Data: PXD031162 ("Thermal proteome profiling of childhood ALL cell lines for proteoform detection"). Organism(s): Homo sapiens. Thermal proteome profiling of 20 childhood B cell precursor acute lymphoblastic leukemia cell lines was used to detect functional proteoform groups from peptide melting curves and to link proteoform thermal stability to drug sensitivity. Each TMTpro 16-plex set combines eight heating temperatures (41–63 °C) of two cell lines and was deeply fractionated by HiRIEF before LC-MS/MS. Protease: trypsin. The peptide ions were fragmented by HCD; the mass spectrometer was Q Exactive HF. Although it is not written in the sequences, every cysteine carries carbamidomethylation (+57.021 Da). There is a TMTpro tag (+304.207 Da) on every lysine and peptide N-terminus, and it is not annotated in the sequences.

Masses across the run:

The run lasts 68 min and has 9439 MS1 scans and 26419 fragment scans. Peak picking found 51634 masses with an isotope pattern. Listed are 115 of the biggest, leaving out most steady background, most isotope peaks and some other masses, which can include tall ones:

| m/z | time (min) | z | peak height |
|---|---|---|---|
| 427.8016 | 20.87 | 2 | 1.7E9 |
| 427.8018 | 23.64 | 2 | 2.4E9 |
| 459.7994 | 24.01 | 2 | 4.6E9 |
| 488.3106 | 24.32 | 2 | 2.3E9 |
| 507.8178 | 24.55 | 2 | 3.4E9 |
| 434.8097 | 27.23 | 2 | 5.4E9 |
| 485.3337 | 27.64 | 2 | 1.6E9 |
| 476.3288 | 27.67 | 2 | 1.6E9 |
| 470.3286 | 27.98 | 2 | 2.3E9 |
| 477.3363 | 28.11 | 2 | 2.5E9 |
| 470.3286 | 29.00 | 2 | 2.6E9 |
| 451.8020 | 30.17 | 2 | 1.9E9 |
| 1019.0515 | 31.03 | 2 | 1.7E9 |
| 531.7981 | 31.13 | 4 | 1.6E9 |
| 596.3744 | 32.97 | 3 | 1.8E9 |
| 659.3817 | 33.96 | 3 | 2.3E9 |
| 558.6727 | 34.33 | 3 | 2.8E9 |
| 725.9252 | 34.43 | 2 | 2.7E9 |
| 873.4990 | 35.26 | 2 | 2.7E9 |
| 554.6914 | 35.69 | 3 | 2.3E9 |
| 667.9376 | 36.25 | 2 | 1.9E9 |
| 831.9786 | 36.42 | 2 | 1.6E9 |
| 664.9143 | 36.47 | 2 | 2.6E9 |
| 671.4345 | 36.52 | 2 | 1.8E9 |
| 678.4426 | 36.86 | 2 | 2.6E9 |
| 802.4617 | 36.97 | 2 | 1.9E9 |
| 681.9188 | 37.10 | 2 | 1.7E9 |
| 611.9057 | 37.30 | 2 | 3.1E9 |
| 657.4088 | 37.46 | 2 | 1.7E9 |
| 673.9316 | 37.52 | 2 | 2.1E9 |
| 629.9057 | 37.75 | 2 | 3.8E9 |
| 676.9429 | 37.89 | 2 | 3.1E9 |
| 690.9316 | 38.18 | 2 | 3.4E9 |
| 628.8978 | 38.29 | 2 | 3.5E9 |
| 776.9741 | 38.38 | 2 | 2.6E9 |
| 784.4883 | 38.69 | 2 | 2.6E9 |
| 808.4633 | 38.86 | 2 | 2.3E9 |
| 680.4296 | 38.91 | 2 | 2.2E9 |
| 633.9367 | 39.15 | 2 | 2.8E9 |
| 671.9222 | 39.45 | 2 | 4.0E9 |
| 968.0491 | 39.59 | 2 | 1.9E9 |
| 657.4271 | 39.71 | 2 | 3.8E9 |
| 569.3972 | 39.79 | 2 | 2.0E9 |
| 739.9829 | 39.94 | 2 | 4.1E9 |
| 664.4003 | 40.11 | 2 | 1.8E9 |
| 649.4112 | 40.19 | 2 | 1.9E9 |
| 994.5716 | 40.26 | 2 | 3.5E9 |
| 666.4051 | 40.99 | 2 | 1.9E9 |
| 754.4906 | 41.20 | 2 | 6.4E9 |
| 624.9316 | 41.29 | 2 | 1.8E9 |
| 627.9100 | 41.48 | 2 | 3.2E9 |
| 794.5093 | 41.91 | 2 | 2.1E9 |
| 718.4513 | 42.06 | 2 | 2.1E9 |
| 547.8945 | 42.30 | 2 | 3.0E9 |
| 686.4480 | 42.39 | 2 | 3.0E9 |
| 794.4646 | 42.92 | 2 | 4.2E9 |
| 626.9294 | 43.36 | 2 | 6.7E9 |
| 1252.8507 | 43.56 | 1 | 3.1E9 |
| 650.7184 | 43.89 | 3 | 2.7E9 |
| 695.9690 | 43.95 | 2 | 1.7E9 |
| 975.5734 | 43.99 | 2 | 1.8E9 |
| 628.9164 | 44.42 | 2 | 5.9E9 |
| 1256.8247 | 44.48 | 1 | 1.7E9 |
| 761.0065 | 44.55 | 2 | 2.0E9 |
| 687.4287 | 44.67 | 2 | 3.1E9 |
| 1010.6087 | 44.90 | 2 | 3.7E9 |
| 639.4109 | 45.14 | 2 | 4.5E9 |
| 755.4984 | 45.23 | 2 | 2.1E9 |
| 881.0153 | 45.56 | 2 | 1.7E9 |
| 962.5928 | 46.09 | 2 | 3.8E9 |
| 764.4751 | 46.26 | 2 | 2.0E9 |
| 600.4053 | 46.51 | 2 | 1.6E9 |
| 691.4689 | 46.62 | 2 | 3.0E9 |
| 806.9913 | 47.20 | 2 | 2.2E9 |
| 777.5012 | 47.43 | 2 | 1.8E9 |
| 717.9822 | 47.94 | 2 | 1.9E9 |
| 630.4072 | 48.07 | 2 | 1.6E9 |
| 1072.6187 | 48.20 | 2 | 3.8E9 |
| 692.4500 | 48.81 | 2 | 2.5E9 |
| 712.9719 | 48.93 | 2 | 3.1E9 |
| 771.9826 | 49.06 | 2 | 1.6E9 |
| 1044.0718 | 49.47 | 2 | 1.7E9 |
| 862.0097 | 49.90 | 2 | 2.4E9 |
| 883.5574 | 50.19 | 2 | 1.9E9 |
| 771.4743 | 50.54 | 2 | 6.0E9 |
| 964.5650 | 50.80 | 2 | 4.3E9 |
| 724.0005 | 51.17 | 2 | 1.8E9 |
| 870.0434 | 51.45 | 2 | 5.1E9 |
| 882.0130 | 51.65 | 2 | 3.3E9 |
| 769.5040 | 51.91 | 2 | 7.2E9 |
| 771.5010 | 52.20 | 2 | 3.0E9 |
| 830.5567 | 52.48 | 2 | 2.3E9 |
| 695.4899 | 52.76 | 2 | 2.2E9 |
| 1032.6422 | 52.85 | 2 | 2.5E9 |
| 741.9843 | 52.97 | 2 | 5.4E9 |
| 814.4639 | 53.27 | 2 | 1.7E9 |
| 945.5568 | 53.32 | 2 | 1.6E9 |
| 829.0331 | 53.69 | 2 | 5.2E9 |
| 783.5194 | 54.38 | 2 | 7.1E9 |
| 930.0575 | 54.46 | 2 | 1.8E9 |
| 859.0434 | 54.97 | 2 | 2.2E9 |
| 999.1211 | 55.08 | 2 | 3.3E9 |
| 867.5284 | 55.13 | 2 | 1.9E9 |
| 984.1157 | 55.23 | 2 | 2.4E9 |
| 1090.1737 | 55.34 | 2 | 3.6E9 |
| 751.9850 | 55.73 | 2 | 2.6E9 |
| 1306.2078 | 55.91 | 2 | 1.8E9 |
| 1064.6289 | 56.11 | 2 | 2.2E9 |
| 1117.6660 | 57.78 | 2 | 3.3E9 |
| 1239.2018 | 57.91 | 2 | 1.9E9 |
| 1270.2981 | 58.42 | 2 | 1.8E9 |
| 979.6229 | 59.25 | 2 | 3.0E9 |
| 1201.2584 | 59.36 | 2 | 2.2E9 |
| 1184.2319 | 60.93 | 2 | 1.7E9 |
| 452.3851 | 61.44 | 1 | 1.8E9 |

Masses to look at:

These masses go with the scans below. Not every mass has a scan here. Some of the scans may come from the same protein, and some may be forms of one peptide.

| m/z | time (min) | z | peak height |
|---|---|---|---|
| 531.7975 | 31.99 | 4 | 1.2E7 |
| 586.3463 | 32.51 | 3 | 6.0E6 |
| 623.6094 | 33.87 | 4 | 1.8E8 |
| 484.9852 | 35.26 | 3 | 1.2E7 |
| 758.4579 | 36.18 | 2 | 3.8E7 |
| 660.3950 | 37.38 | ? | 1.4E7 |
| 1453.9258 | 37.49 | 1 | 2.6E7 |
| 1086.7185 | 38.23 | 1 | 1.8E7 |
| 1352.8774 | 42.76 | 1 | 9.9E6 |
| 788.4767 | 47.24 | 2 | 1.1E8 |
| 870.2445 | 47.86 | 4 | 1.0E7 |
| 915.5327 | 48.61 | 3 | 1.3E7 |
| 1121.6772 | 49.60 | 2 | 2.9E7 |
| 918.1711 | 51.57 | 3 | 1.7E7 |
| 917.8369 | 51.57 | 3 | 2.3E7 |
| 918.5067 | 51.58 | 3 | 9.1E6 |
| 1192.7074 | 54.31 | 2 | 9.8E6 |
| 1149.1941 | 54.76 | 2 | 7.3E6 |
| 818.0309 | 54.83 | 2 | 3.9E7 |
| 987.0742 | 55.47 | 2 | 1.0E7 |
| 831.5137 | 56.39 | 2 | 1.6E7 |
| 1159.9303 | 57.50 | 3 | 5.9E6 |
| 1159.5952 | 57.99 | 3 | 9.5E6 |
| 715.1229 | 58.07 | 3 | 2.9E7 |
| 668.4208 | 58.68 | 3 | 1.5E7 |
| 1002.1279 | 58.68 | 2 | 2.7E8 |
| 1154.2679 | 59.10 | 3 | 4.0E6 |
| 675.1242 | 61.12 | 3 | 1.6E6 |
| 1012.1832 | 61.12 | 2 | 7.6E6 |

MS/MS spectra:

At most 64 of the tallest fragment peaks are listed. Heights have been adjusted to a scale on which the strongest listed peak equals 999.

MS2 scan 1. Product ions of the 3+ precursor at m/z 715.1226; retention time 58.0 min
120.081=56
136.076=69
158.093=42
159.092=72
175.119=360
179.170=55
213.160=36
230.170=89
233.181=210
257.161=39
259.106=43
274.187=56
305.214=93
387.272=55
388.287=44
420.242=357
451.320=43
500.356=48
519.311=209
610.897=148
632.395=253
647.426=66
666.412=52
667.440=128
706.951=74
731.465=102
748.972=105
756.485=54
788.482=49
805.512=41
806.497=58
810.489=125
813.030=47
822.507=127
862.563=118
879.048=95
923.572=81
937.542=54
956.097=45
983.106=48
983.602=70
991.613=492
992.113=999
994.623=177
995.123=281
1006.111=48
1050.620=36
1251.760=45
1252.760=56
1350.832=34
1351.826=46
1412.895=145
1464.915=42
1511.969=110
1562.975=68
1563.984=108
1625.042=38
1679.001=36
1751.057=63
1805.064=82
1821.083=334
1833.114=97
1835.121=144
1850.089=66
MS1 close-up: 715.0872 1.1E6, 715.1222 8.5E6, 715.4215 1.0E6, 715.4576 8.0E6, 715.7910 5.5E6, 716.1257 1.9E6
Call: DVIVGKIYFLLVR (99%)
Fragment matches: {"120.08": "Imm-F", "136.08": "Imm-Y", "158.09": "y(1)-NH3+", "175.12": "y(1)+", "213.16": "internal VI", "257.16": "y(2)-NH3+", "274.19": "y(2)+", "305.21": "tag ion", "387.27": "y(3)+", "420.24": "b(1)+", "500.36": "y(4)+", "519.31": "b(2)+", "610.90": "b(6)++", "632.40": "b(3)+", "647.43": "y(5)+", "667.44": "b(7)++", "706.95": "y(9)++", "731.47": "b(4)+", "748.97": "b(8)++", "756.49": "y(10)++", "788.48": "b(5)+", "810.49": "y(6)+", "813.03": "y(11)++", "822.51": "b(9)++", "862.56": "y(12)++", "879.05": "b(10)++", "923.57": "y(7)+", "1412.90": "y(9)+", "1511.97": "y(10)+", "1625.04": "y(11)+"}
Probable co-eluting peptide: LTSTVMLWLQTNK, 3+, precursor 715.09. Ions: y(1)+ 451.32, y(3)+ 666.41, b(5)+ 806.50, b(6)+ 937.54, b(7)+ 1050.62

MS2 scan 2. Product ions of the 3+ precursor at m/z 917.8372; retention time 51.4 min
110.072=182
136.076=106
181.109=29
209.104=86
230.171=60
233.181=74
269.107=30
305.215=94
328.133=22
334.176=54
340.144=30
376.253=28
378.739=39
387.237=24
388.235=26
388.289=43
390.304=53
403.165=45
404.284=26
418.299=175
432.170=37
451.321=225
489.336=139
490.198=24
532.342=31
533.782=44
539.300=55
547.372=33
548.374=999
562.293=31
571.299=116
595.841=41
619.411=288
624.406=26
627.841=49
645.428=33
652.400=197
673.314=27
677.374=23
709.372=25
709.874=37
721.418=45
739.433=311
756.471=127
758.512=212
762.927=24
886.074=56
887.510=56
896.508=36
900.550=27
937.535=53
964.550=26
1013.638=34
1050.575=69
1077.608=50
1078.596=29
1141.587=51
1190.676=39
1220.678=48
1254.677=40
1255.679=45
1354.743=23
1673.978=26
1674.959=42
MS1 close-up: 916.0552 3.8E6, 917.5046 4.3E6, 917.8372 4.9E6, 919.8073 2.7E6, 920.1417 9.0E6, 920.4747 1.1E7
Call: LAYSPTM[Oxidation]GLYLGIYMHAPK picked at isotope +1 (99%)
Fragment matches: {"110.07": "Imm-H", "136.08": "Imm-Y", "181.11": "internal HA-CO", "209.10": "internal HA", "269.11": "internal MH", "305.22": "tag ion", "334.18": "internal GLY", "340.14": "internal MHA", "378.74": "y(4)++", "390.30": "a(1)+", "403.17": "internal PTM[Oxidation]G", "418.30": "b(1)+", "432.17": "internal YMH", "451.32": "y(1)+", "489.34": "b(2)+", "548.37": "y(2)+", "619.41": "y(3)+", "624.41": "a(3)+", "652.40": "b(3)+", "721.42": "b(4)-H2O+", "739.43": "b(4)+", "756.47": "y(4)+", "887.51": "y(5)+", "937.54": "b(6)+", "1050.58": "y(6)+", "1141.59": "b(8)+", "1190.68": "b(9)-CH4SO+", "1220.68": "y(8)+", "1254.68": "b(9)+", "1255.68": "b(9)+ isotope"}

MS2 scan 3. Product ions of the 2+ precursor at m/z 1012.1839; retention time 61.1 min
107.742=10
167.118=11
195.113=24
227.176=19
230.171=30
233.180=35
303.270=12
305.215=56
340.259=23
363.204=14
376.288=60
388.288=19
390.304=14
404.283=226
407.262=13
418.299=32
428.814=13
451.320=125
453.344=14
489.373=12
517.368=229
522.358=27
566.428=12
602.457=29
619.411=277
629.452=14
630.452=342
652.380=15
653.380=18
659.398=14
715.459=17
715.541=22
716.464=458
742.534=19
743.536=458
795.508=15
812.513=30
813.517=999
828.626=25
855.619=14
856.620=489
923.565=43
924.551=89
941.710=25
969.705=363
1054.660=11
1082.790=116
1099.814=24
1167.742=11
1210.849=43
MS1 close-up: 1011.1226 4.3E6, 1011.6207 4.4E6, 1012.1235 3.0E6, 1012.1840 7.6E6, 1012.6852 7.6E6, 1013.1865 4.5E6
Call: VLLLLLLQPPPAK (99%)
Fragment matches: {"167.12": "internal PP-CO", "195.11": "internal PP", "227.18": "internal LL", "305.22": "tag ion", "340.26": "internal LLL", "363.20": "internal PPPA", "376.29": "a(1)+", "404.28": "b(1)+", "451.32": "y(1)+", "453.34": "internal LLLL", "489.37": "a(2)+", "517.37": "b(2)+", "522.36": "y(2)+", "602.46": "a(3)+", "619.41": "y(3)+", "630.45": "b(3)+", "715.54": "a(4)+", "716.46": "y(4)+", "743.54": "b(4)+", "813.52": "y(5)+", "828.63": "a(5)+", "856.62": "b(5)+", "924.55": "y(6)-NH3+", "941.71": "a(6)+", "969.71": "b(6)+", "1054.66": "y(7)+", "1082.79": "b(7)+", "1167.74": "y(8)+", "1210.85": "b(8)+"}

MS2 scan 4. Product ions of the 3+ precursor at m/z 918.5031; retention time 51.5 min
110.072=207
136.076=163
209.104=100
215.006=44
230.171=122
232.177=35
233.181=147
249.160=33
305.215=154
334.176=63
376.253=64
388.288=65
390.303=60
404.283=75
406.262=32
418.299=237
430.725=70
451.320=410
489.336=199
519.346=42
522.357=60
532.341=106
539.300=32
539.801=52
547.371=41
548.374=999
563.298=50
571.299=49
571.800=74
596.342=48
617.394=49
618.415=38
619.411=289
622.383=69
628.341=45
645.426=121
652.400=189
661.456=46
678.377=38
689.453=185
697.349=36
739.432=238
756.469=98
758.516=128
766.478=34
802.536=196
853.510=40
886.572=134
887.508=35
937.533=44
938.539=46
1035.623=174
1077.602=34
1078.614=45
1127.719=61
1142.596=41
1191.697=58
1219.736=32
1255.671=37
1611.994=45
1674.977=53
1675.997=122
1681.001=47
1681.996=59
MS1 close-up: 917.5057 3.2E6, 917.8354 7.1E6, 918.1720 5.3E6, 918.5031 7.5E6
Call: LAYSPTM[Oxidation]GLYLGIYMHAPK picked at isotope +3 (95%)
Fragment matches: {"110.07": "Imm-H", "136.08": "Imm-Y", "209.10": "internal HA", "305.22": "tag ion", "334.18": "internal GLY", "390.30": "a(1)+", "418.30": "b(1)+", "451.32": "y(1)+", "489.34": "b(2)+", "548.37": "y(2)+", "619.41": "y(3)+", "652.40": "b(3)+", "739.43": "b(4)+", "756.47": "y(4)+", "887.51": "y(5)+", "937.53": "b(6)+", "938.54": "b(6)+ isotope"}

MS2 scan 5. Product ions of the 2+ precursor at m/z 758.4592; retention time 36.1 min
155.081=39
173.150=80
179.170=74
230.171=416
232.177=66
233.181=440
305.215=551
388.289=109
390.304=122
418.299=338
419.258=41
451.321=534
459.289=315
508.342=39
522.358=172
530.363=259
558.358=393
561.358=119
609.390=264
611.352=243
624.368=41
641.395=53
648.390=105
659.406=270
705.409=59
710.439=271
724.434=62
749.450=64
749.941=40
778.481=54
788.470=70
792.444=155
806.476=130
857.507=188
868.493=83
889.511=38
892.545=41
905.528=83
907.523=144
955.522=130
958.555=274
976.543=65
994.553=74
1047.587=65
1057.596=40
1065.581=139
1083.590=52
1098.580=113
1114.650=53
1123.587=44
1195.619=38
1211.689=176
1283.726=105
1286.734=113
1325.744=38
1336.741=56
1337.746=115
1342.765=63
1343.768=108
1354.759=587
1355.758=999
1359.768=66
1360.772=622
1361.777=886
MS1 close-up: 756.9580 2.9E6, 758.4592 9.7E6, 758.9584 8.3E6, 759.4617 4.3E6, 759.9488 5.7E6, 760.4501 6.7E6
Call: PGVTFTSAK (99%)
Fragment matches: {"305.22": "tag ion", "451.32": "y(1)+", "459.29": "b(2)+", "522.36": "y(2)+", "530.36": "a(3)+", "558.36": "b(3)+", "609.39": "y(3)+", "641.40": "b(4)-H2O+", "659.41": "b(4)+", "710.44": "y(4)+", "749.45": "parent-H2O++", "749.94": "parent-NH3++", "778.48": "a(5)+", "788.47": "b(5)-H2O+", "806.48": "b(5)+", "857.51": "y(5)+", "889.51": "b(6)-H2O+", "907.52": "b(6)+", "958.56": "y(6)+", "976.54": "b(7)-H2O+", "994.55": "b(7)+", "1047.59": "b(8)-H2O+", "1114.65": "y(8)+"}

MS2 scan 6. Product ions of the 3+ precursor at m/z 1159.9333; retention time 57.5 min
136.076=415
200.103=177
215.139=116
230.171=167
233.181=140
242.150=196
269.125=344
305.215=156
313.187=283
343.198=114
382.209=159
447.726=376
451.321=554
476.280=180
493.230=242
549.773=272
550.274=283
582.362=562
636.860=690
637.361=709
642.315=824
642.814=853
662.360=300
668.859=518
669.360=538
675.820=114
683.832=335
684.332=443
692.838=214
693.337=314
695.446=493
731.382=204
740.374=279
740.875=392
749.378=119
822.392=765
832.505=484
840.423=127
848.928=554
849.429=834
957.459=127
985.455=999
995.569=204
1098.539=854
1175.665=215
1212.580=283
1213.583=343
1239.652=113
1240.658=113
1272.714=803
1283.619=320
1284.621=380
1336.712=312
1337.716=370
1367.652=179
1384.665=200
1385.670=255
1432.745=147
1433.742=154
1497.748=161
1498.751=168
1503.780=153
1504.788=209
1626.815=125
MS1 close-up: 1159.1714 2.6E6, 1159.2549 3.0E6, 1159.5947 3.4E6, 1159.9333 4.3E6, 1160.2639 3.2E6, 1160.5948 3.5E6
Call: GNWCYINATLQALVACPPM[Oxidation]YHLMK picked at isotope +2 (99%)
Fragment matches: {"136.08": "Imm-Y", "305.22": "tag ion", "313.19": "internal LQA", "343.20": "internal TLQ", "451.32": "y(1)+", "476.28": "b(2)+", "582.36": "y(2)+", "636.86": "y(8)-CH4SO++", "637.36": "y(8)-CH4SO++ isotope", "662.36": "b(3)+", "668.86": "y(8)++", "669.36": "y(8)++ isotope", "695.45": "y(3)+", "822.39": "b(4)+", "832.51": "y(4)+", "957.46": "a(5)+", "985.46": "b(5)+", "995.57": "y(5)+", "1098.54": "b(6)+", "1175.67": "y(7)-CH4SO+", "1212.58": "b(7)+", "1213.58": "b(7)+ isotope", "1239.65": "y(7)+", "1240.66": "y(7)+ isotope", "1272.71": "y(8)-CH4SO+", "1283.62": "b(8)+", "1284.62": "b(8)+ isotope", "1336.71": "y(8)+", "1337.72": "y(8)+ isotope", "1367.65": "b(9)-NH3+", "1384.67": "b(9)+", "1385.67": "b(9)+ isotope", "1432.75": "y(9)-CH4SO+", "1433.74": "y(9)-CH4SO+ isotope", "1497.75": "b(10)+", "1498.75": "b(10)+ isotope", "1503.78": "y(10)-CH4SO+", "1504.79": "y(10)-CH4SO+ isotope"}

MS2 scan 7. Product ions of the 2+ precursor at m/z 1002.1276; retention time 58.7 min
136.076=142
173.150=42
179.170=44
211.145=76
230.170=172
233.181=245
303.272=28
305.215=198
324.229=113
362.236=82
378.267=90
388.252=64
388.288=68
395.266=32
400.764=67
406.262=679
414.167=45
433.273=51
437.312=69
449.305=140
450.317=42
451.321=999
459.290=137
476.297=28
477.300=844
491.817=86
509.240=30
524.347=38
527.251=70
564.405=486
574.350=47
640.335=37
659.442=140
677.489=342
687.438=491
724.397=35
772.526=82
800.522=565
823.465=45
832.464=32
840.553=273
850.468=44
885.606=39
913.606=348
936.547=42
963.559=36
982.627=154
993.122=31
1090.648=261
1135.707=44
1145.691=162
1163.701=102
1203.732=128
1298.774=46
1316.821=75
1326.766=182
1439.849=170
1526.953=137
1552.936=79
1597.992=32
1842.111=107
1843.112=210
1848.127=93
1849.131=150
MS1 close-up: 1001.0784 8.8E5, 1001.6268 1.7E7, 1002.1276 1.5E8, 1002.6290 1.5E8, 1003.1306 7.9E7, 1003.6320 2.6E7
Call: TAPLLLSYYLIK (99%)
Fragment matches: {"136.08": "Imm-Y", "211.15": "internal PL", "305.22": "tag ion", "324.23": "internal PLL", "378.27": "a(1)+", "395.27": "internal APLL", "406.26": "b(1)+", "414.17": "internal SYY", "437.31": "internal PLLL", "449.31": "a(2)+", "451.32": "y(1)+", "459.29": "b(2)-H2O+", "477.30": "b(2)+", "524.35": "internal PLLLS", "527.25": "internal LSYY", "564.41": "y(2)+", "574.35": "b(3)+", "659.44": "a(4)+", "677.49": "y(3)+", "687.44": "b(4)+", "772.53": "a(5)+", "800.52": "b(5)+", "840.55": "y(4)+", "885.61": "a(6)+", "913.61": "b(6)+", "982.63": "b(7)-H2O+", "993.12": "parent-H2O++", "1090.65": "y(6)+", "1135.71": "a(8)+", "1145.69": "b(8)-H2O+", "1163.70": "b(8)+", "1203.73": "y(7)+", "1298.77": "a(9)+", "1316.82": "y(8)+", "1326.77": "b(9)+", "1439.85": "b(10)+", "1526.95": "y(10)+", "1552.94": "b(11)+", "1597.99": "y(11)+"}

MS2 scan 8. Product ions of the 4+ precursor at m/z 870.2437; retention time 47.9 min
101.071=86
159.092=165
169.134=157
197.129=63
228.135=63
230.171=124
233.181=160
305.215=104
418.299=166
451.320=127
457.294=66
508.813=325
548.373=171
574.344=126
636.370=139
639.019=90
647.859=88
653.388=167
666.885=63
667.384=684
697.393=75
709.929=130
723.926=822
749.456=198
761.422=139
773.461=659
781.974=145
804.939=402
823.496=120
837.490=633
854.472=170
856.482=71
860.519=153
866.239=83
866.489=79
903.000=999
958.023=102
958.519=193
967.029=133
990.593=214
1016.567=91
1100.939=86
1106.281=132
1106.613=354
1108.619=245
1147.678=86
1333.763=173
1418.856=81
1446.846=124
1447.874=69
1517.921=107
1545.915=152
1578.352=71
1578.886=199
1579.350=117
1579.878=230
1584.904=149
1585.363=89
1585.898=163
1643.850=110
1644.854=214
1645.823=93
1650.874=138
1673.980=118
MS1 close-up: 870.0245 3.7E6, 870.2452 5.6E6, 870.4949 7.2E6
Call: LIRPEYAWIVQPVSGAVYDRPGASPK (99%)
Fragment matches: {"101.07": "Imm-Q", "159.09": "Imm-W", "169.13": "internal PV-CO", "197.13": "internal PV", "228.14": "internal VQ", "305.22": "tag ion", "418.30": "b(1)+", "451.32": "y(1)+", "457.29": "b(5)++", "508.81": "y(7)++", "548.37": "y(2)+", "574.34": "b(7)++", "647.86": "y(9)++", "667.38": "b(8)++", "697.39": "y(10)++", "723.93": "b(9)++", "761.42": "y(12)++", "773.46": "b(10)++", "804.94": "y(13)++", "837.49": "b(11)++", "854.47": "y(14)++", "860.52": "y(6)+", "903.00": "y(15)++", "958.02": "y(16)-H2O++", "958.52": "y(16)-NH3++", "967.03": "y(16)++", "1016.57": "y(17)++", "1147.68": "b(7)+", "1333.76": "b(8)+", "1418.86": "a(9)+", "1446.85": "b(9)+", "1517.92": "a(10)+", "1545.92": "b(10)+", "1673.98": "b(11)+"}

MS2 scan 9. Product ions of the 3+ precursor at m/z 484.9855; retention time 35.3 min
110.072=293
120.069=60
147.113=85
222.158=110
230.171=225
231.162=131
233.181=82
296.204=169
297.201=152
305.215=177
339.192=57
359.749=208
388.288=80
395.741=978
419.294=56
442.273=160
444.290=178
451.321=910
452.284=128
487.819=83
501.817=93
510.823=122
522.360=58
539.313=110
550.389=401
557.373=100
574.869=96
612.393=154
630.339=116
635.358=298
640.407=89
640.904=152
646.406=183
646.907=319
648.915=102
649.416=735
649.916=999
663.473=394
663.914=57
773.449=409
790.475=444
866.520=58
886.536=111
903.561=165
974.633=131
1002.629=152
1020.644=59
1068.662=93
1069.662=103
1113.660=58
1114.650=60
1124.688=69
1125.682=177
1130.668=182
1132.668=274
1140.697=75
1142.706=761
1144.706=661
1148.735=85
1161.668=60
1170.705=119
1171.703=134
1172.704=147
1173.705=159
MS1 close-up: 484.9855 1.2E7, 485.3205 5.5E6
Call: RLTDLVK (95%)
Fragment matches: {"231.16": "b(1)++", "305.22": "tag ion", "395.74": "b(4)++", "451.32": "y(1)+", "452.28": "b(5)++", "487.82": "y(6)-H2O++", "501.82": "b(6)++", "550.39": "y(2)+", "557.37": "b(2)-NH3+", "663.47": "y(3)+", "773.45": "b(4)-NH3+", "790.48": "b(4)+", "886.54": "b(5)-NH3+", "903.56": "b(5)+", "974.63": "a(6)+", "1002.63": "b(6)+"}

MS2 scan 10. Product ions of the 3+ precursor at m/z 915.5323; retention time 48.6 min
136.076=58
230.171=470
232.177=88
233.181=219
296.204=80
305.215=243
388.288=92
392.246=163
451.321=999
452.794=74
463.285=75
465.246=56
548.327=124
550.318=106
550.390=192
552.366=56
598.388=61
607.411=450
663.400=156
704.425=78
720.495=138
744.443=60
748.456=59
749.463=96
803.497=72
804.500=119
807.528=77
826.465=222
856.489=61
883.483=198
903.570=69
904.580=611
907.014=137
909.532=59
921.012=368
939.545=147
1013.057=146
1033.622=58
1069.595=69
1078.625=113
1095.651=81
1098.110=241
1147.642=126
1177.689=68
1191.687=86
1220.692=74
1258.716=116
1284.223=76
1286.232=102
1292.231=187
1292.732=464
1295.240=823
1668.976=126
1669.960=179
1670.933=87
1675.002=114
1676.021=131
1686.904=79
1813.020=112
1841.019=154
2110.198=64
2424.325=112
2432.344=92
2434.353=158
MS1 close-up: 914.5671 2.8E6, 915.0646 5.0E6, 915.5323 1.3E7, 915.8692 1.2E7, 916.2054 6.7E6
Call: SASLYIRPTFIGTEPSLGVK (99%)
Fragment matches: {"136.08": "Imm-Y", "305.22": "tag ion", "392.25": "b(1)+", "451.32": "y(1)+", "452.79": "y(6)++", "463.29": "b(2)+", "548.33": "b(7)++", "550.32": "b(3)+", "550.39": "y(2)+", "607.41": "y(3)+", "663.40": "b(4)+", "720.50": "y(4)+", "807.53": "y(5)+", "826.47": "b(5)+", "856.49": "b(13)++", "904.58": "y(6)+", "909.53": "parent-H2O+++", "921.01": "b(14)++", "939.55": "b(6)+", "1013.06": "b(16)++", "1033.62": "y(7)+", "1069.60": "b(17)++", "1078.63": "b(7)-NH3+", "1095.65": "b(7)+", "1098.11": "b(18)++", "1147.64": "b(19)++", "1191.69": "y(9)+", "1813.02": "a(14)+", "1841.02": "b(14)+"}

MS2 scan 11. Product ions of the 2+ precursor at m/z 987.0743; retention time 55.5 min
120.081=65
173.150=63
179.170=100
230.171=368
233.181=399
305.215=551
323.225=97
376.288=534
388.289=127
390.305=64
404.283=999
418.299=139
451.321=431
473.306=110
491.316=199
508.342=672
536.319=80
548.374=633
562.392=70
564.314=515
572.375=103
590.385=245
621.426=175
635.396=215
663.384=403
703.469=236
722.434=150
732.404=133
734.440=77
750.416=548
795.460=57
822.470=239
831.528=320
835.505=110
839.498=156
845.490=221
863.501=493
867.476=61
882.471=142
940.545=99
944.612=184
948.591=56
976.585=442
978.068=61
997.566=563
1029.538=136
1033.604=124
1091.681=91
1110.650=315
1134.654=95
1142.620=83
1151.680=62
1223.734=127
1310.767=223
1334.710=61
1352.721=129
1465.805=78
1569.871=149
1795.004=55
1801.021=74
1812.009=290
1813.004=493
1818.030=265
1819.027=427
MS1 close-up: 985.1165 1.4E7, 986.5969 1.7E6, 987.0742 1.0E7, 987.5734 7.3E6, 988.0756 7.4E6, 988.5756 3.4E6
Call: VCVSLLGTW[Dioxidation]IGK (90%)
Fragment matches: {"305.22": "tag ion", "376.29": "a(1)+", "404.28": "b(1)+", "451.32": "y(1)+", "491.32": "y(2)-NH3+", "508.34": "y(2)+", "536.32": "a(2)+", "564.31": "b(2)+", "621.43": "y(3)+", "663.38": "b(3)+", "732.40": "b(4)-H2O+", "750.42": "b(4)+", "822.47": "y(4)-NH3+", "835.51": "a(5)+", "839.50": "y(4)+", "845.49": "b(5)-H2O+", "863.50": "b(5)+", "940.55": "y(5)+", "948.59": "a(6)+", "976.59": "b(6)+", "978.07": "parent-H2O++", "997.57": "y(6)+", "1033.60": "b(7)+", "1110.65": "y(7)+", "1134.65": "b(8)+", "1223.73": "y(8)+", "1310.77": "y(9)+", "1334.71": "b(9)-H2O+", "1352.72": "b(9)+", "1465.81": "b(10)+", "1569.87": "y(11)+"}

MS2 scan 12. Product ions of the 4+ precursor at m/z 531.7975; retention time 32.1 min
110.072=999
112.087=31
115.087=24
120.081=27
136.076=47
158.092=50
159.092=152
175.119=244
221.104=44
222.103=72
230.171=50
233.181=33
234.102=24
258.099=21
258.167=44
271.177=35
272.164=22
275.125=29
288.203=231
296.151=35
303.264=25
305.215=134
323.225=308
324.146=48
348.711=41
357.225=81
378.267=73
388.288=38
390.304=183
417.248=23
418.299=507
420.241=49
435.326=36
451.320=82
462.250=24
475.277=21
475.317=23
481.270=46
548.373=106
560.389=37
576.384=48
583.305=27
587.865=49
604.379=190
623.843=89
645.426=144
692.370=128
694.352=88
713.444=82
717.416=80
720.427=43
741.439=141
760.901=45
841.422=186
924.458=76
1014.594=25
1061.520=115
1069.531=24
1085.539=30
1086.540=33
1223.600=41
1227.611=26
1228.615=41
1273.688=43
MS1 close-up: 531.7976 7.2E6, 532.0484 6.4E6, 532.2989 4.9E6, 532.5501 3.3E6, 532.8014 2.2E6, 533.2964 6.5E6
Call: not identified

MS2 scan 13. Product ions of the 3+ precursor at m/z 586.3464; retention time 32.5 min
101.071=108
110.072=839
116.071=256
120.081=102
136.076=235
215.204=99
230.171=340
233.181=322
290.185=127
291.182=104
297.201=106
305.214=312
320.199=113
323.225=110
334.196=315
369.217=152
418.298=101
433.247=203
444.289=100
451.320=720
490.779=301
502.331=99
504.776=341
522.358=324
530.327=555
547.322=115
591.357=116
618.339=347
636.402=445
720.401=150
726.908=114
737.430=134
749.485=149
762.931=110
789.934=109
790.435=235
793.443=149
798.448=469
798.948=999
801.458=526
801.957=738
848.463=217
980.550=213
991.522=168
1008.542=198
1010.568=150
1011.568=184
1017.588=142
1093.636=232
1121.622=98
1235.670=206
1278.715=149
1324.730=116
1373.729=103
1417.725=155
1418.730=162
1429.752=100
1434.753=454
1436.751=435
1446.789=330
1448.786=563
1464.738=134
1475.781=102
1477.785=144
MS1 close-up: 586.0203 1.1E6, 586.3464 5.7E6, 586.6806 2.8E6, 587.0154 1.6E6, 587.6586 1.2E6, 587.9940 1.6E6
Call: RFEQE[Methyl]INAK (90%)
Fragment matches: {"101.07": "Imm-Q", "120.08": "Imm-F", "305.21": "tag ion", "369.22": "b(3)++", "433.25": "b(4)++", "451.32": "y(1)+", "504.78": "b(5)++", "522.36": "y(2)+", "591.36": "b(2)-NH3+", "618.34": "b(7)++", "636.40": "y(3)+", "720.40": "b(3)-NH3+", "737.43": "b(3)+", "749.49": "y(4)+", "848.46": "b(4)-NH3+", "980.55": "a(5)+", "991.52": "b(5)-NH3+", "1008.54": "b(5)+", "1093.64": "a(6)+", "1121.62": "b(6)+", "1235.67": "b(7)+"}

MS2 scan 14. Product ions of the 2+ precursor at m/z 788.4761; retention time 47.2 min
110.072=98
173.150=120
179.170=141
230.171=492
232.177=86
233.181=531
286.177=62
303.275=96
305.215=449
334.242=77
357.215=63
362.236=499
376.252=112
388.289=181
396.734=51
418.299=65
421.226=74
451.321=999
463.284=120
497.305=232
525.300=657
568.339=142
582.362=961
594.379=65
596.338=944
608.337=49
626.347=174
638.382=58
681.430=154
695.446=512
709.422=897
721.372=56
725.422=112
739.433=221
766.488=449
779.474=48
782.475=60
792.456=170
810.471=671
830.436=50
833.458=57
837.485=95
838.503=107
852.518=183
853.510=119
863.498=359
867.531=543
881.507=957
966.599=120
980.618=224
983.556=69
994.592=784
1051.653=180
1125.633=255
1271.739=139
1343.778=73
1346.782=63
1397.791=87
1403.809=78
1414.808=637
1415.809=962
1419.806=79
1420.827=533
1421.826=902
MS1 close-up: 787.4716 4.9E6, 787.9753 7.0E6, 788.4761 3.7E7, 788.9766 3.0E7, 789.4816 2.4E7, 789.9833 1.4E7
Call: GYALTAIMK (85%) or GYALTALMK (15%)
Fragment matches (top candidate): {"286.18": "internal ALT", "305.22": "tag ion", "334.24": "a(1)+", "357.22": "internal ALTA", "362.24": "b(1)+", "451.32": "y(1)+", "497.31": "a(2)+", "525.30": "b(2)+", "568.34": "a(3)+", "582.36": "y(2)+", "596.34": "b(3)+", "681.43": "a(4)+", "695.45": "y(3)+", "709.42": "b(4)+", "766.49": "y(4)+", "779.47": "parent-H2O++", "782.48": "a(5)+", "792.46": "b(5)-H2O+", "810.47": "b(5)+", "853.51": "a(6)+", "863.50": "b(6)-H2O+", "867.53": "y(5)+", "881.51": "b(6)+", "966.60": "a(7)+", "980.62": "y(6)+", "994.59": "b(7)+", "1051.65": "y(7)+", "1125.63": "b(8)+"}

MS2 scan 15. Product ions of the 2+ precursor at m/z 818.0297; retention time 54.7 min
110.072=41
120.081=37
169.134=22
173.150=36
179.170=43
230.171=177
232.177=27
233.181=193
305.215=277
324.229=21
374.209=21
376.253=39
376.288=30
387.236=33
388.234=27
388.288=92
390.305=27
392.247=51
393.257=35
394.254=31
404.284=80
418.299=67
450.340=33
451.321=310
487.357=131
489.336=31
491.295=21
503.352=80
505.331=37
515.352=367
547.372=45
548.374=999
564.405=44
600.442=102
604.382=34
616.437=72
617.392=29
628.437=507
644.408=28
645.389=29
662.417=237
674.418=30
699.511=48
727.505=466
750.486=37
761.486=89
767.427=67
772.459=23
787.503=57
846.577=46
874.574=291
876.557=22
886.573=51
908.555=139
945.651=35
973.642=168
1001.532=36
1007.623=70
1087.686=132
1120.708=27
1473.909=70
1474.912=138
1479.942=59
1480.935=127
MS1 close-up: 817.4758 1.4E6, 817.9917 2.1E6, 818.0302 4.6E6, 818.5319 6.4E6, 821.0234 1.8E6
Call: PLLVFVNPK (99%)
Fragment matches: {"120.08": "Imm-F", "305.22": "tag ion", "451.32": "y(1)+", "487.36": "a(2)+", "515.35": "b(2)+", "548.37": "y(2)+", "600.44": "a(3)+", "628.44": "b(3)+", "644.41": "y(3)-H2O+", "645.39": "y(3)-NH3+", "662.42": "y(3)+", "699.51": "a(4)+", "727.51": "b(4)+", "761.49": "y(4)+", "846.58": "a(5)+", "874.57": "b(5)+", "908.56": "y(5)+", "945.65": "a(6)+", "973.64": "b(6)+", "1007.62": "y(6)+", "1087.69": "b(7)+", "1120.71": "y(7)+"}

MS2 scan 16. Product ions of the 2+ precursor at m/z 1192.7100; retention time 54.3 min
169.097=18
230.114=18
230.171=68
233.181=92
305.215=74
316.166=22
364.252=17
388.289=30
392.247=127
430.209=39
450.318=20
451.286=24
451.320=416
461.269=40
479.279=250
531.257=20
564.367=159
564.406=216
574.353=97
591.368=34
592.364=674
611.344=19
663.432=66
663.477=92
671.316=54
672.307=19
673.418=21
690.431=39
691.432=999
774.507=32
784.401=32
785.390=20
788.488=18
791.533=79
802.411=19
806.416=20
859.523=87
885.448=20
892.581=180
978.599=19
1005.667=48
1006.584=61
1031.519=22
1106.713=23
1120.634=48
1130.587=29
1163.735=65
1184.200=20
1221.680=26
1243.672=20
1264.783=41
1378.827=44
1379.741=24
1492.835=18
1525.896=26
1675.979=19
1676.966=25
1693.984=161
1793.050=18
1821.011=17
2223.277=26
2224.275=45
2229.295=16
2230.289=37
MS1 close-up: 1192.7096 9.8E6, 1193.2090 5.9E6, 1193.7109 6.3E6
Call: SSIVPAFNTGTITQVIK (99%)
Fragment matches: {"169.10": "internal PA", "230.11": "internal TQ", "305.22": "tag ion", "316.17": "internal PAF", "364.25": "a(1)+", "392.25": "b(1)+", "430.21": "internal PAFN", "451.29": "a(2)+", "451.32": "y(1)+", "461.27": "b(2)-H2O+", "479.28": "b(2)+", "531.26": "internal PAFNT", "564.37": "a(3)+", "564.41": "y(2)+", "574.35": "b(3)-H2O+", "592.36": "b(3)+", "663.48": "y(3)+", "673.42": "b(4)-H2O+", "691.43": "b(4)+", "774.51": "y(4)-NH3+", "788.49": "b(5)+", "791.53": "y(4)+", "859.52": "b(6)+", "892.58": "y(5)+", "978.60": "a(7)+", "1005.67": "y(6)+", "1006.58": "b(7)+", "1106.71": "y(7)+", "1120.63": "b(8)+", "1163.74": "y(8)+", "1184.20": "parent-NH3++", "1221.68": "b(9)+", "1264.78": "y(9)+", "1378.83": "y(10)+", "1379.74": "b(11)+", "1492.84": "b(12)+", "1525.90": "y(11)+", "1675.98": "y(13)-H2O+", "1676.97": "y(13)-NH3+", "1693.98": "y(13)+", "1793.05": "y(14)+", "1821.01": "b(15)+"}

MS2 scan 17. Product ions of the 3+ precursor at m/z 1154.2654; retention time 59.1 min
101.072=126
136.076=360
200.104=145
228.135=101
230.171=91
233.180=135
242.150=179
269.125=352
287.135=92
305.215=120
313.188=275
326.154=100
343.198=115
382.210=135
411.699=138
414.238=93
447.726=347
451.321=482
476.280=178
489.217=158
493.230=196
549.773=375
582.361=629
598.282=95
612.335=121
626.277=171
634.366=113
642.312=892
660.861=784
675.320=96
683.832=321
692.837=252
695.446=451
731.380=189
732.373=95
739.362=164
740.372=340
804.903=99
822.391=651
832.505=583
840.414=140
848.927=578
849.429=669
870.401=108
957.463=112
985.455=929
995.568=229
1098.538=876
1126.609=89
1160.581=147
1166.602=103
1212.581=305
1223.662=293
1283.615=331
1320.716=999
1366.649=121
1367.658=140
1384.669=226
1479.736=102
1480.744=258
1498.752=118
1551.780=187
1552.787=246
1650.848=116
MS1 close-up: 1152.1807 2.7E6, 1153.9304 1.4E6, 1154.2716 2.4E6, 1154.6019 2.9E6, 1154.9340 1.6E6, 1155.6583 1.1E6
Call: GNWCYINATLQALVACPPMYHLMK picked at isotope +1 (99%)
Fragment matches: {"101.07": "Imm-Q", "136.08": "Imm-Y", "200.10": "internal QA", "228.14": "internal IN", "242.15": "internal LQ", "269.13": "internal NAT-H2O", "287.14": "internal NAT", "305.22": "tag ion", "313.19": "internal LQA", "326.15": "internal PPM", "343.20": "internal TLQ", "414.24": "internal ATLQ", "451.32": "y(1)+", "476.28": "b(2)+", "489.22": "internal PPMY", "582.36": "y(2)+", "612.34": "y(7)++", "626.28": "internal PPMYH", "634.37": "a(3)+", "642.31": "internal PMYHL", "660.86": "y(8)++", "695.45": "y(3)+", "739.36": "internal PPMYHL", "822.39": "b(4)+", "832.51": "y(4)+", "957.46": "a(5)+", "985.46": "b(5)+", "995.57": "y(5)+", "1098.54": "b(6)+", "1126.61": "y(6)+", "1212.58": "b(7)+", "1223.66": "y(7)+", "1283.62": "b(8)+", "1320.72": "y(8)+", "1366.65": "b(9)-H2O+", "1367.66": "b(9)-H2O+ isotope", "1384.67": "b(9)+", "1479.74": "b(10)-H2O+", "1480.74": "y(9)+", "1551.78": "y(10)+", "1552.79": "y(10)+ isotope", "1650.85": "y(11)+"}

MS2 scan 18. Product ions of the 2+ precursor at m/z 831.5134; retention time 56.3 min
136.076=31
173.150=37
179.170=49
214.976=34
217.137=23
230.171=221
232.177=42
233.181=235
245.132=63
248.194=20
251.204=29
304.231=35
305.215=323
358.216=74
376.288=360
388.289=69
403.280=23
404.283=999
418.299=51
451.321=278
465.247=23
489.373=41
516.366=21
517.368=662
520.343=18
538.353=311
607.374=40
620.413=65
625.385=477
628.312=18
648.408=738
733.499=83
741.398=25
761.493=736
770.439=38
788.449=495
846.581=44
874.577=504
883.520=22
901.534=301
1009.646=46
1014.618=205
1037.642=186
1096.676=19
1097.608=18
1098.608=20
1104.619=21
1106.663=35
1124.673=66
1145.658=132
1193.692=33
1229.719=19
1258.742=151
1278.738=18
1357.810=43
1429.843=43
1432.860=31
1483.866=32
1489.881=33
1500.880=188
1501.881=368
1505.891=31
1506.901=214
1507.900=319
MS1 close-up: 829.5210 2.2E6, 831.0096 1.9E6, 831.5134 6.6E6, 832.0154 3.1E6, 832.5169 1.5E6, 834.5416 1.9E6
Call: VLMLLYSSK (99%)
Fragment matches: {"136.08": "Imm-Y", "217.14": "internal LM-CO", "245.13": "internal LM", "305.22": "tag ion", "358.22": "internal LML", "376.29": "a(1)+", "404.28": "b(1)+", "451.32": "y(1)+", "489.37": "a(2)+", "517.37": "b(2)+", "520.34": "y(2)-H2O+", "538.35": "y(2)+", "607.37": "y(3)-H2O+", "620.41": "a(3)+", "625.39": "y(3)+", "648.41": "b(3)+", "733.50": "a(4)+", "761.49": "b(4)+", "770.44": "y(4)-H2O+", "788.45": "y(4)+", "846.58": "a(5)+", "874.58": "b(5)+", "883.52": "y(5)-H2O+", "901.53": "y(5)+", "1009.65": "a(6)+", "1014.62": "y(6)+", "1037.64": "b(6)+", "1096.68": "a(7)+", "1106.66": "b(7)-H2O+", "1124.67": "b(7)+", "1145.66": "y(7)+", "1193.69": "b(8)-H2O+", "1258.74": "y(8)+"}

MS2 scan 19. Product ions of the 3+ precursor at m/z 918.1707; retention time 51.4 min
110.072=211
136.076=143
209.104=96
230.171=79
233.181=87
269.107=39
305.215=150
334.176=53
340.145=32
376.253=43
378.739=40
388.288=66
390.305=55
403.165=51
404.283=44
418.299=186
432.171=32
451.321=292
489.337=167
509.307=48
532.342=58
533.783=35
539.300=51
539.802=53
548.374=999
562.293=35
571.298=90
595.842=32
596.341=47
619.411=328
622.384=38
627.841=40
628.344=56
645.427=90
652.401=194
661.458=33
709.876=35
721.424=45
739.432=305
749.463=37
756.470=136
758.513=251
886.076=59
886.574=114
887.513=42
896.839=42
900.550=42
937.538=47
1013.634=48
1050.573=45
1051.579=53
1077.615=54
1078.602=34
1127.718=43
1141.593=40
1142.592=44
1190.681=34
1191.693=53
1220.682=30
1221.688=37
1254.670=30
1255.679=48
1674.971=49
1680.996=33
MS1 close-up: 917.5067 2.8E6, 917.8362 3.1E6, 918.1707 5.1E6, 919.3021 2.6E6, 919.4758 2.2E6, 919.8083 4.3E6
Call: LAYSPTM[Oxidation]GLYLGIYMHAPK picked at isotope +2 (99%)
Fragment matches: {"110.07": "Imm-H", "136.08": "Imm-Y", "209.10": "internal HA", "269.11": "internal MH", "305.22": "tag ion", "334.18": "internal GLY", "340.15": "internal MHA", "378.74": "y(4)++", "390.31": "a(1)+", "403.17": "internal PTM[Oxidation]G", "418.30": "b(1)+", "432.17": "internal YMH", "451.32": "y(1)+", "489.34": "b(2)+", "548.37": "y(2)+", "619.41": "y(3)+", "652.40": "b(3)+", "721.42": "b(4)-H2O+", "739.43": "b(4)+", "756.47": "y(4)+", "887.51": "y(5)+", "937.54": "b(6)+", "1050.57": "y(6)+", "1051.58": "y(6)+ isotope", "1141.59": "b(8)+", "1142.59": "b(8)+ isotope", "1190.68": "b(9)-CH4SO+", "1191.69": "b(9)-CH4SO+ isotope", "1220.68": "y(8)+", "1221.69": "y(8)+ isotope", "1254.67": "b(9)+", "1255.68": "b(9)+ isotope"}

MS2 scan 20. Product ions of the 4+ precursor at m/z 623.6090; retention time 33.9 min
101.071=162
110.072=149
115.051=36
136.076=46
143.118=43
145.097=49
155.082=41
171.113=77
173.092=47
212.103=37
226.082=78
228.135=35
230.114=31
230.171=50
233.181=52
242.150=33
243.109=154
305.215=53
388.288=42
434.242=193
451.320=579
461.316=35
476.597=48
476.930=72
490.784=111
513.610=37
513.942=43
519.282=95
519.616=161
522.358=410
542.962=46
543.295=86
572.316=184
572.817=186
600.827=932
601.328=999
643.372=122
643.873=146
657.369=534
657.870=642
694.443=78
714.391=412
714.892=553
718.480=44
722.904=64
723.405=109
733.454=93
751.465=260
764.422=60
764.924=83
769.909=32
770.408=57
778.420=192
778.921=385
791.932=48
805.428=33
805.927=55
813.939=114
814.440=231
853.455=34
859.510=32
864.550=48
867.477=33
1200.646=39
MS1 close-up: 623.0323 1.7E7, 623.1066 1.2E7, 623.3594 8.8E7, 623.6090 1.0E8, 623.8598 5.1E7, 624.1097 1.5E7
Call: RPHGDIYGINQALGATAK picked at isotope +1 (99%)
Fragment matches: {"101.07": "Imm-Q", "110.07": "Imm-H", "136.08": "Imm-Y", "143.12": "internal GI-CO", "145.10": "internal AT-CO", "155.08": "internal AT-H2O", "171.11": "internal GI", "173.09": "internal AT", "212.10": "internal GAT-H2O", "228.14": "internal IN", "230.11": "internal GAT", "242.15": "internal ALG", "243.11": "internal NQ", "305.22": "tag ion", "434.24": "b(5)++", "451.32": "y(1)+", "461.32": "b(1)+", "476.60": "b(10)+++", "476.93": "b(10)+++ isotope", "490.78": "b(6)++", "519.28": "b(11)+++", "519.62": "b(11)+++ isotope", "522.36": "y(2)+", "542.96": "b(12)+++", "543.30": "b(12)+++ isotope", "572.32": "b(7)++", "572.82": "b(7)++ isotope", "600.83": "b(8)++", "601.33": "b(8)++ isotope", "657.37": "b(9)++", "657.87": "b(9)++ isotope", "694.44": "y(4)+", "714.39": "b(10)++", "714.89": "b(10)++ isotope", "733.45": "y(5)-H2O+", "751.47": "y(5)+", "769.91": "b(11)-NH3++", "770.41": "b(11)-NH3++ isotope", "778.42": "b(11)++", "778.92": "b(11)++ isotope", "805.43": "b(12)-NH3++", "805.93": "b(12)-NH3++ isotope", "813.94": "b(12)++", "814.44": "b(12)++ isotope", "864.55": "y(6)+", "867.48": "b(5)+", "1200.65": "b(8)+"}

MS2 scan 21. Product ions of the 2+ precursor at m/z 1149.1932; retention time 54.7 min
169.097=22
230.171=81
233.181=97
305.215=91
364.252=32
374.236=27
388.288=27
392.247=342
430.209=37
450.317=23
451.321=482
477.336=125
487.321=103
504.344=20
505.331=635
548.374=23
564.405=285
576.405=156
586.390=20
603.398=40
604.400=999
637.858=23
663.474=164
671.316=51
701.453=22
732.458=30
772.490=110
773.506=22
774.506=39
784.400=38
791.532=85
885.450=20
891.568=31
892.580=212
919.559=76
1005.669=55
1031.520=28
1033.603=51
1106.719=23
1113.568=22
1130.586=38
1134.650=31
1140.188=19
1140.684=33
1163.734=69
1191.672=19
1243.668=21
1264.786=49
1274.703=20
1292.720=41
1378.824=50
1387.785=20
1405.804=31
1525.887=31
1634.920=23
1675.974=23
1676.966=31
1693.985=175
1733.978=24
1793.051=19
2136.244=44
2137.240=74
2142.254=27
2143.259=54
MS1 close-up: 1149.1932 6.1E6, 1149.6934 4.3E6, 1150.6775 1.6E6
Compared with scan 16, this peptide measures about 87.03 Da lighter. Recurring here: that scan's y(6)+, y(7)+, y(8)+, y(9)+, y(10)+, y(11)+, y(13)+ and y(14)+. Moved by the same mass: scan 16's b(3)+ to 505.33 (b(2)+ here), b(4)+ to 604.40 (b(3)+ here), b(5)+ to 701.45 (b(4)+ here), b(6)+ to 772.49 (b(5)+ here), b(7)+ to 919.56 (b(6)+ here).
Call: SIVPAFNTGTITQVIK (99%)
Fragment matches: {"169.10": "internal PA", "305.22": "tag ion", "364.25": "a(1)+", "392.25": "b(1)+", "430.21": "internal PAFN", "451.32": "y(1)+", "477.34": "a(2)+", "487.32": "b(2)-H2O+", "505.33": "b(2)+", "564.41": "y(2)+", "576.41": "a(3)+", "586.39": "b(3)-H2O+", "604.40": "b(3)+", "663.47": "y(3)+", "701.45": "b(4)+", "772.49": "b(5)+", "774.51": "y(4)-NH3+", "791.53": "y(4)+", "891.57": "a(6)+", "892.58": "y(5)+", "919.56": "b(6)+", "1005.67": "y(6)+", "1033.60": "b(7)+", "1106.72": "y(7)+", "1134.65": "b(8)+", "1140.19": "parent-H2O++", "1140.68": "parent-NH3++", "1163.73": "y(8)+", "1191.67": "b(9)+", "1264.79": "y(9)+", "1274.70": "b(10)-H2O+", "1292.72": "b(10)+", "1378.82": "y(10)+", "1387.79": "b(11)-H2O+", "1405.80": "b(11)+", "1525.89": "y(11)+", "1634.92": "b(13)+", "1675.97": "y(13)-H2O+", "1676.97": "y(13)-NH3+", "1693.99": "y(13)+", "1733.98": "b(14)+", "1793.05": "y(14)+"}

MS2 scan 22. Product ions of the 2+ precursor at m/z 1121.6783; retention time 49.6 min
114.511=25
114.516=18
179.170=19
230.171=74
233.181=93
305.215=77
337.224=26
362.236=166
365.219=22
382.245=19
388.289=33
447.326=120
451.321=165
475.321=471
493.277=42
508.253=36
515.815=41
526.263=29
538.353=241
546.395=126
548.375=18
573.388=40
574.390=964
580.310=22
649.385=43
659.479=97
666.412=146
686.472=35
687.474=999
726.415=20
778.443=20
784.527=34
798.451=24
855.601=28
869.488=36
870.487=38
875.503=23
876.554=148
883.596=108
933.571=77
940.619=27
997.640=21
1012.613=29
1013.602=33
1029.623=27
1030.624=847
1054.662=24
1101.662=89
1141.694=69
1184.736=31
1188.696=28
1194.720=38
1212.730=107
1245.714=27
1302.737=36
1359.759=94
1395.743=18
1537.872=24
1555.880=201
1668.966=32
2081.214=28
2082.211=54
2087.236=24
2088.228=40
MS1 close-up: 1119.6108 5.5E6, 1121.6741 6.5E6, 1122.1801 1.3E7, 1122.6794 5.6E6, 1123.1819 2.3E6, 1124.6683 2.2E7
Call: GLVLPVGGGSAPGPLQSK (99%)
Fragment matches: {"305.22": "tag ion", "362.24": "b(1)+", "365.22": "internal PGPL", "447.33": "a(2)+", "451.32": "y(1)+", "475.32": "b(2)+", "493.28": "internal PGPLQ", "538.35": "y(2)+", "546.40": "a(3)+", "574.39": "b(3)+", "580.31": "internal PGPLQS", "649.39": "y(3)-NH3+", "659.48": "a(4)+", "666.41": "y(3)+", "687.47": "b(4)+", "778.44": "y(14)++", "784.53": "b(5)+", "855.60": "a(6)+", "876.55": "y(5)+", "883.60": "b(6)+", "933.57": "y(6)+", "940.62": "b(7)+", "997.64": "b(8)+", "1012.61": "y(7)-H2O+", "1013.60": "y(7)-NH3+", "1030.62": "y(7)+", "1054.66": "b(9)+", "1101.66": "y(8)+", "1141.69": "b(10)+", "1184.74": "a(11)+", "1188.70": "y(9)+", "1194.72": "b(11)-H2O+", "1212.73": "b(11)+", "1245.71": "y(10)+", "1302.74": "y(11)+", "1359.76": "y(12)+", "1537.87": "y(14)-H2O+", "1555.88": "y(14)+", "1668.97": "y(15)+"}

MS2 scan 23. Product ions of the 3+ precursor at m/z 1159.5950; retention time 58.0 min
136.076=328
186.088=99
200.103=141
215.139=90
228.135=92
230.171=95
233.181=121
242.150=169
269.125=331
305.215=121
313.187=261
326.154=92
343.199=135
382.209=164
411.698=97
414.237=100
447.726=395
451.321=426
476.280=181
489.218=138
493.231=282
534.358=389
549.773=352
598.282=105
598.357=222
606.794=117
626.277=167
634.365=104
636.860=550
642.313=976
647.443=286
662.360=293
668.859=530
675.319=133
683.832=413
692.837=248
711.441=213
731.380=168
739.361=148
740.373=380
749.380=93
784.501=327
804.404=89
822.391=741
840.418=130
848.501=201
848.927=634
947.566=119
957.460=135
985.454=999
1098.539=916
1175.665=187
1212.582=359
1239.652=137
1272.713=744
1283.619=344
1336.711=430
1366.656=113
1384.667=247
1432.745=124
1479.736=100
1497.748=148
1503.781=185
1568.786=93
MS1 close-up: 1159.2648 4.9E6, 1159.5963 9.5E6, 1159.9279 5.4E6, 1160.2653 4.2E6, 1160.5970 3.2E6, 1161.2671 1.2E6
Call: GNWCYINATLQALVACPPMYHLM[Oxidation]K picked at isotope +1 (99%)
Fragment matches: {"136.08": "Imm-Y", "186.09": "internal NA", "200.10": "internal QA", "215.14": "internal TL", "228.14": "internal IN", "242.15": "internal LQ", "305.22": "tag ion", "313.19": "internal LQA", "326.15": "internal PPM", "343.20": "internal TLQ", "414.24": "internal ATLQ", "451.32": "y(1)+", "476.28": "b(2)+", "489.22": "internal PPMY", "534.36": "y(2)-CH4SO+", "598.36": "y(2)+", "626.28": "internal PPMYH", "634.37": "a(3)+", "636.86": "y(8)-CH4SO++", "642.31": "internal PMYHL", "647.44": "y(3)-CH4SO+", "662.36": "b(3)+", "668.86": "y(8)++", "711.44": "y(3)+", "739.36": "internal PPMYHL", "784.50": "y(4)-CH4SO+", "822.39": "b(4)+", "848.50": "y(4)+", "947.57": "y(5)-CH4SO+", "957.46": "a(5)+", "985.45": "b(5)+", "1098.54": "b(6)+", "1175.67": "y(7)-CH4SO+", "1212.58": "b(7)+", "1239.65": "y(7)+", "1272.71": "y(8)-CH4SO+", "1283.62": "b(8)+", "1336.71": "y(8)+", "1366.66": "b(9)-H2O+", "1384.67": "b(9)+", "1432.75": "y(9)-CH4SO+", "1479.74": "b(10)-H2O+", "1497.75": "b(10)+", "1503.78": "y(10)-CH4SO+"}

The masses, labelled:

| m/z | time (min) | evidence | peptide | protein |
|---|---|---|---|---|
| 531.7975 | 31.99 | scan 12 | unknown | - |
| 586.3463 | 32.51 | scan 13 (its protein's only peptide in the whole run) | RFEQE[Methyl]INAK | STK10 (rests on one peptide) |
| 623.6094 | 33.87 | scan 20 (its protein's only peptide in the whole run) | RPHGDIYGINQALGATAK picked at isotope +1 | DGKA (rests on one peptide) |
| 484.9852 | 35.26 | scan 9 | RLTDLVK | VPS26A |
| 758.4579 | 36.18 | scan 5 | PGVTFTSAK | UBE2O |
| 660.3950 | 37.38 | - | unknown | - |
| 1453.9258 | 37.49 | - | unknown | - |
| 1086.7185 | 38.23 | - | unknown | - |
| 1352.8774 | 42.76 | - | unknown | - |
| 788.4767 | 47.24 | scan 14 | GYALTAIMK | AP1G1 (or a close relative) |
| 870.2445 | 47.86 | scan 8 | LIRPEYAWIVQPVSGAVYDRPGASPK | NUP160 |
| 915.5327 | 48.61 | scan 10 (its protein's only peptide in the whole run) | SASLYIRPTFIGTEPSLGVK | BCAT1 (rests on one peptide) |
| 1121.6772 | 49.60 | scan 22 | GLVLPVGGGSAPGPLQSK | MED25 |
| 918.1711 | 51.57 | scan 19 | LAYSPTM[Oxidation]GLYLGIYMHAPK picked at isotope +2 | NUP160 |
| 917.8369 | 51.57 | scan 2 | LAYSPTM[Oxidation]GLYLGIYMHAPK picked at isotope +1 | NUP160 |
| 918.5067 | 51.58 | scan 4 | LAYSPTM[Oxidation]GLYLGIYMHAPK picked at isotope +3 | NUP160 |
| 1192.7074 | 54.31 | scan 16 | SSIVPAFNTGTITQVIK | AP1G1 |
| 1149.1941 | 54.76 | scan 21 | SIVPAFNTGTITQVIK | AP1G1 |
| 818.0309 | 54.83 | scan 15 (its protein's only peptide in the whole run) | PLLVFVNPK | DGKA (or a close relative) (rests on one peptide) |
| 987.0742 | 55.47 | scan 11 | VCVSLLGTW[Dioxidation]IGK | UBE2O |
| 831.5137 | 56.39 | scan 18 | VLMLLYSSK | MED25 (or a close relative) |
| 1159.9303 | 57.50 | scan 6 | GNWCYINATLQALVACPPM[Oxidation]YHLMK picked at isotope +2 | USP10 |
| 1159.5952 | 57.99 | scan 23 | GNWCYINATLQALVACPPMYHLM[Oxidation]K picked at isotope +1 | USP10 |
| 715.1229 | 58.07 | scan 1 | DVIVGKIYFLLVR | VPS26A (or a close relative) |
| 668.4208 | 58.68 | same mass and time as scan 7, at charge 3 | TAPLLLSYYLIK | NUP160 |
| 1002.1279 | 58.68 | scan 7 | TAPLLLSYYLIK | NUP160 |
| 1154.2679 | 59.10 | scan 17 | GNWCYINATLQALVACPPMYHLMK picked at isotope +1 | USP10 |
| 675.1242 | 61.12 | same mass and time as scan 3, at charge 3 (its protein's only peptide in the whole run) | VLLLLLLQPPPAK | F8A1 (rests on one peptide) |
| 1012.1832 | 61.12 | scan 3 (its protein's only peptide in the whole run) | VLLLLLLQPPPAK | F8A1 (rests on one peptide) |

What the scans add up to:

- Scans 1 and 9: 2 peptides of Vacuolar protein sorting-associated protein 26A (VPS26A, O75436). These scans cover residues 139-145 and 189-201 of its 327 residues. 1 of the peptides could also come from a close relative.
- Scans 2, 4, 7, 8 and 19: 3 peptides of Nuclear pore complex protein Nup160 (NUP160, Q12769). These scans cover residues 346-364, 766-777 and 1134-1159 of its 1436 residues.
- Scans 5 and 11: 2 peptides of (E3-independent) E2 ubiquitin-conjugating enzyme (UBE2O, Q9C0C9). These scans cover residues 917-925 and 1039-1050 of its 1292 residues.
- Scans 14, 16 and 21: 3 peptides of AP-1 complex subunit gamma-1 (AP1G1, O43747). These scans cover residues 524-532 and 767-783 of its 822 residues. 1 of the peptides could also come from a close relative.
- Scans 15 and 20: 2 peptides of Diacylglycerol kinase alpha (DGKA, P23743). These scans cover residues 376-384 and 617-634 of its 735 residues. 1 of the peptides could also come from a close relative.
- Scans 18 and 22: 2 peptides of Mediator of RNA polymerase II transcription subunit 25 (MED25, Q71SY5). These scans cover residues 225-242 and 510-518 of its 747 residues. 1 of the peptides could also come from a close relative.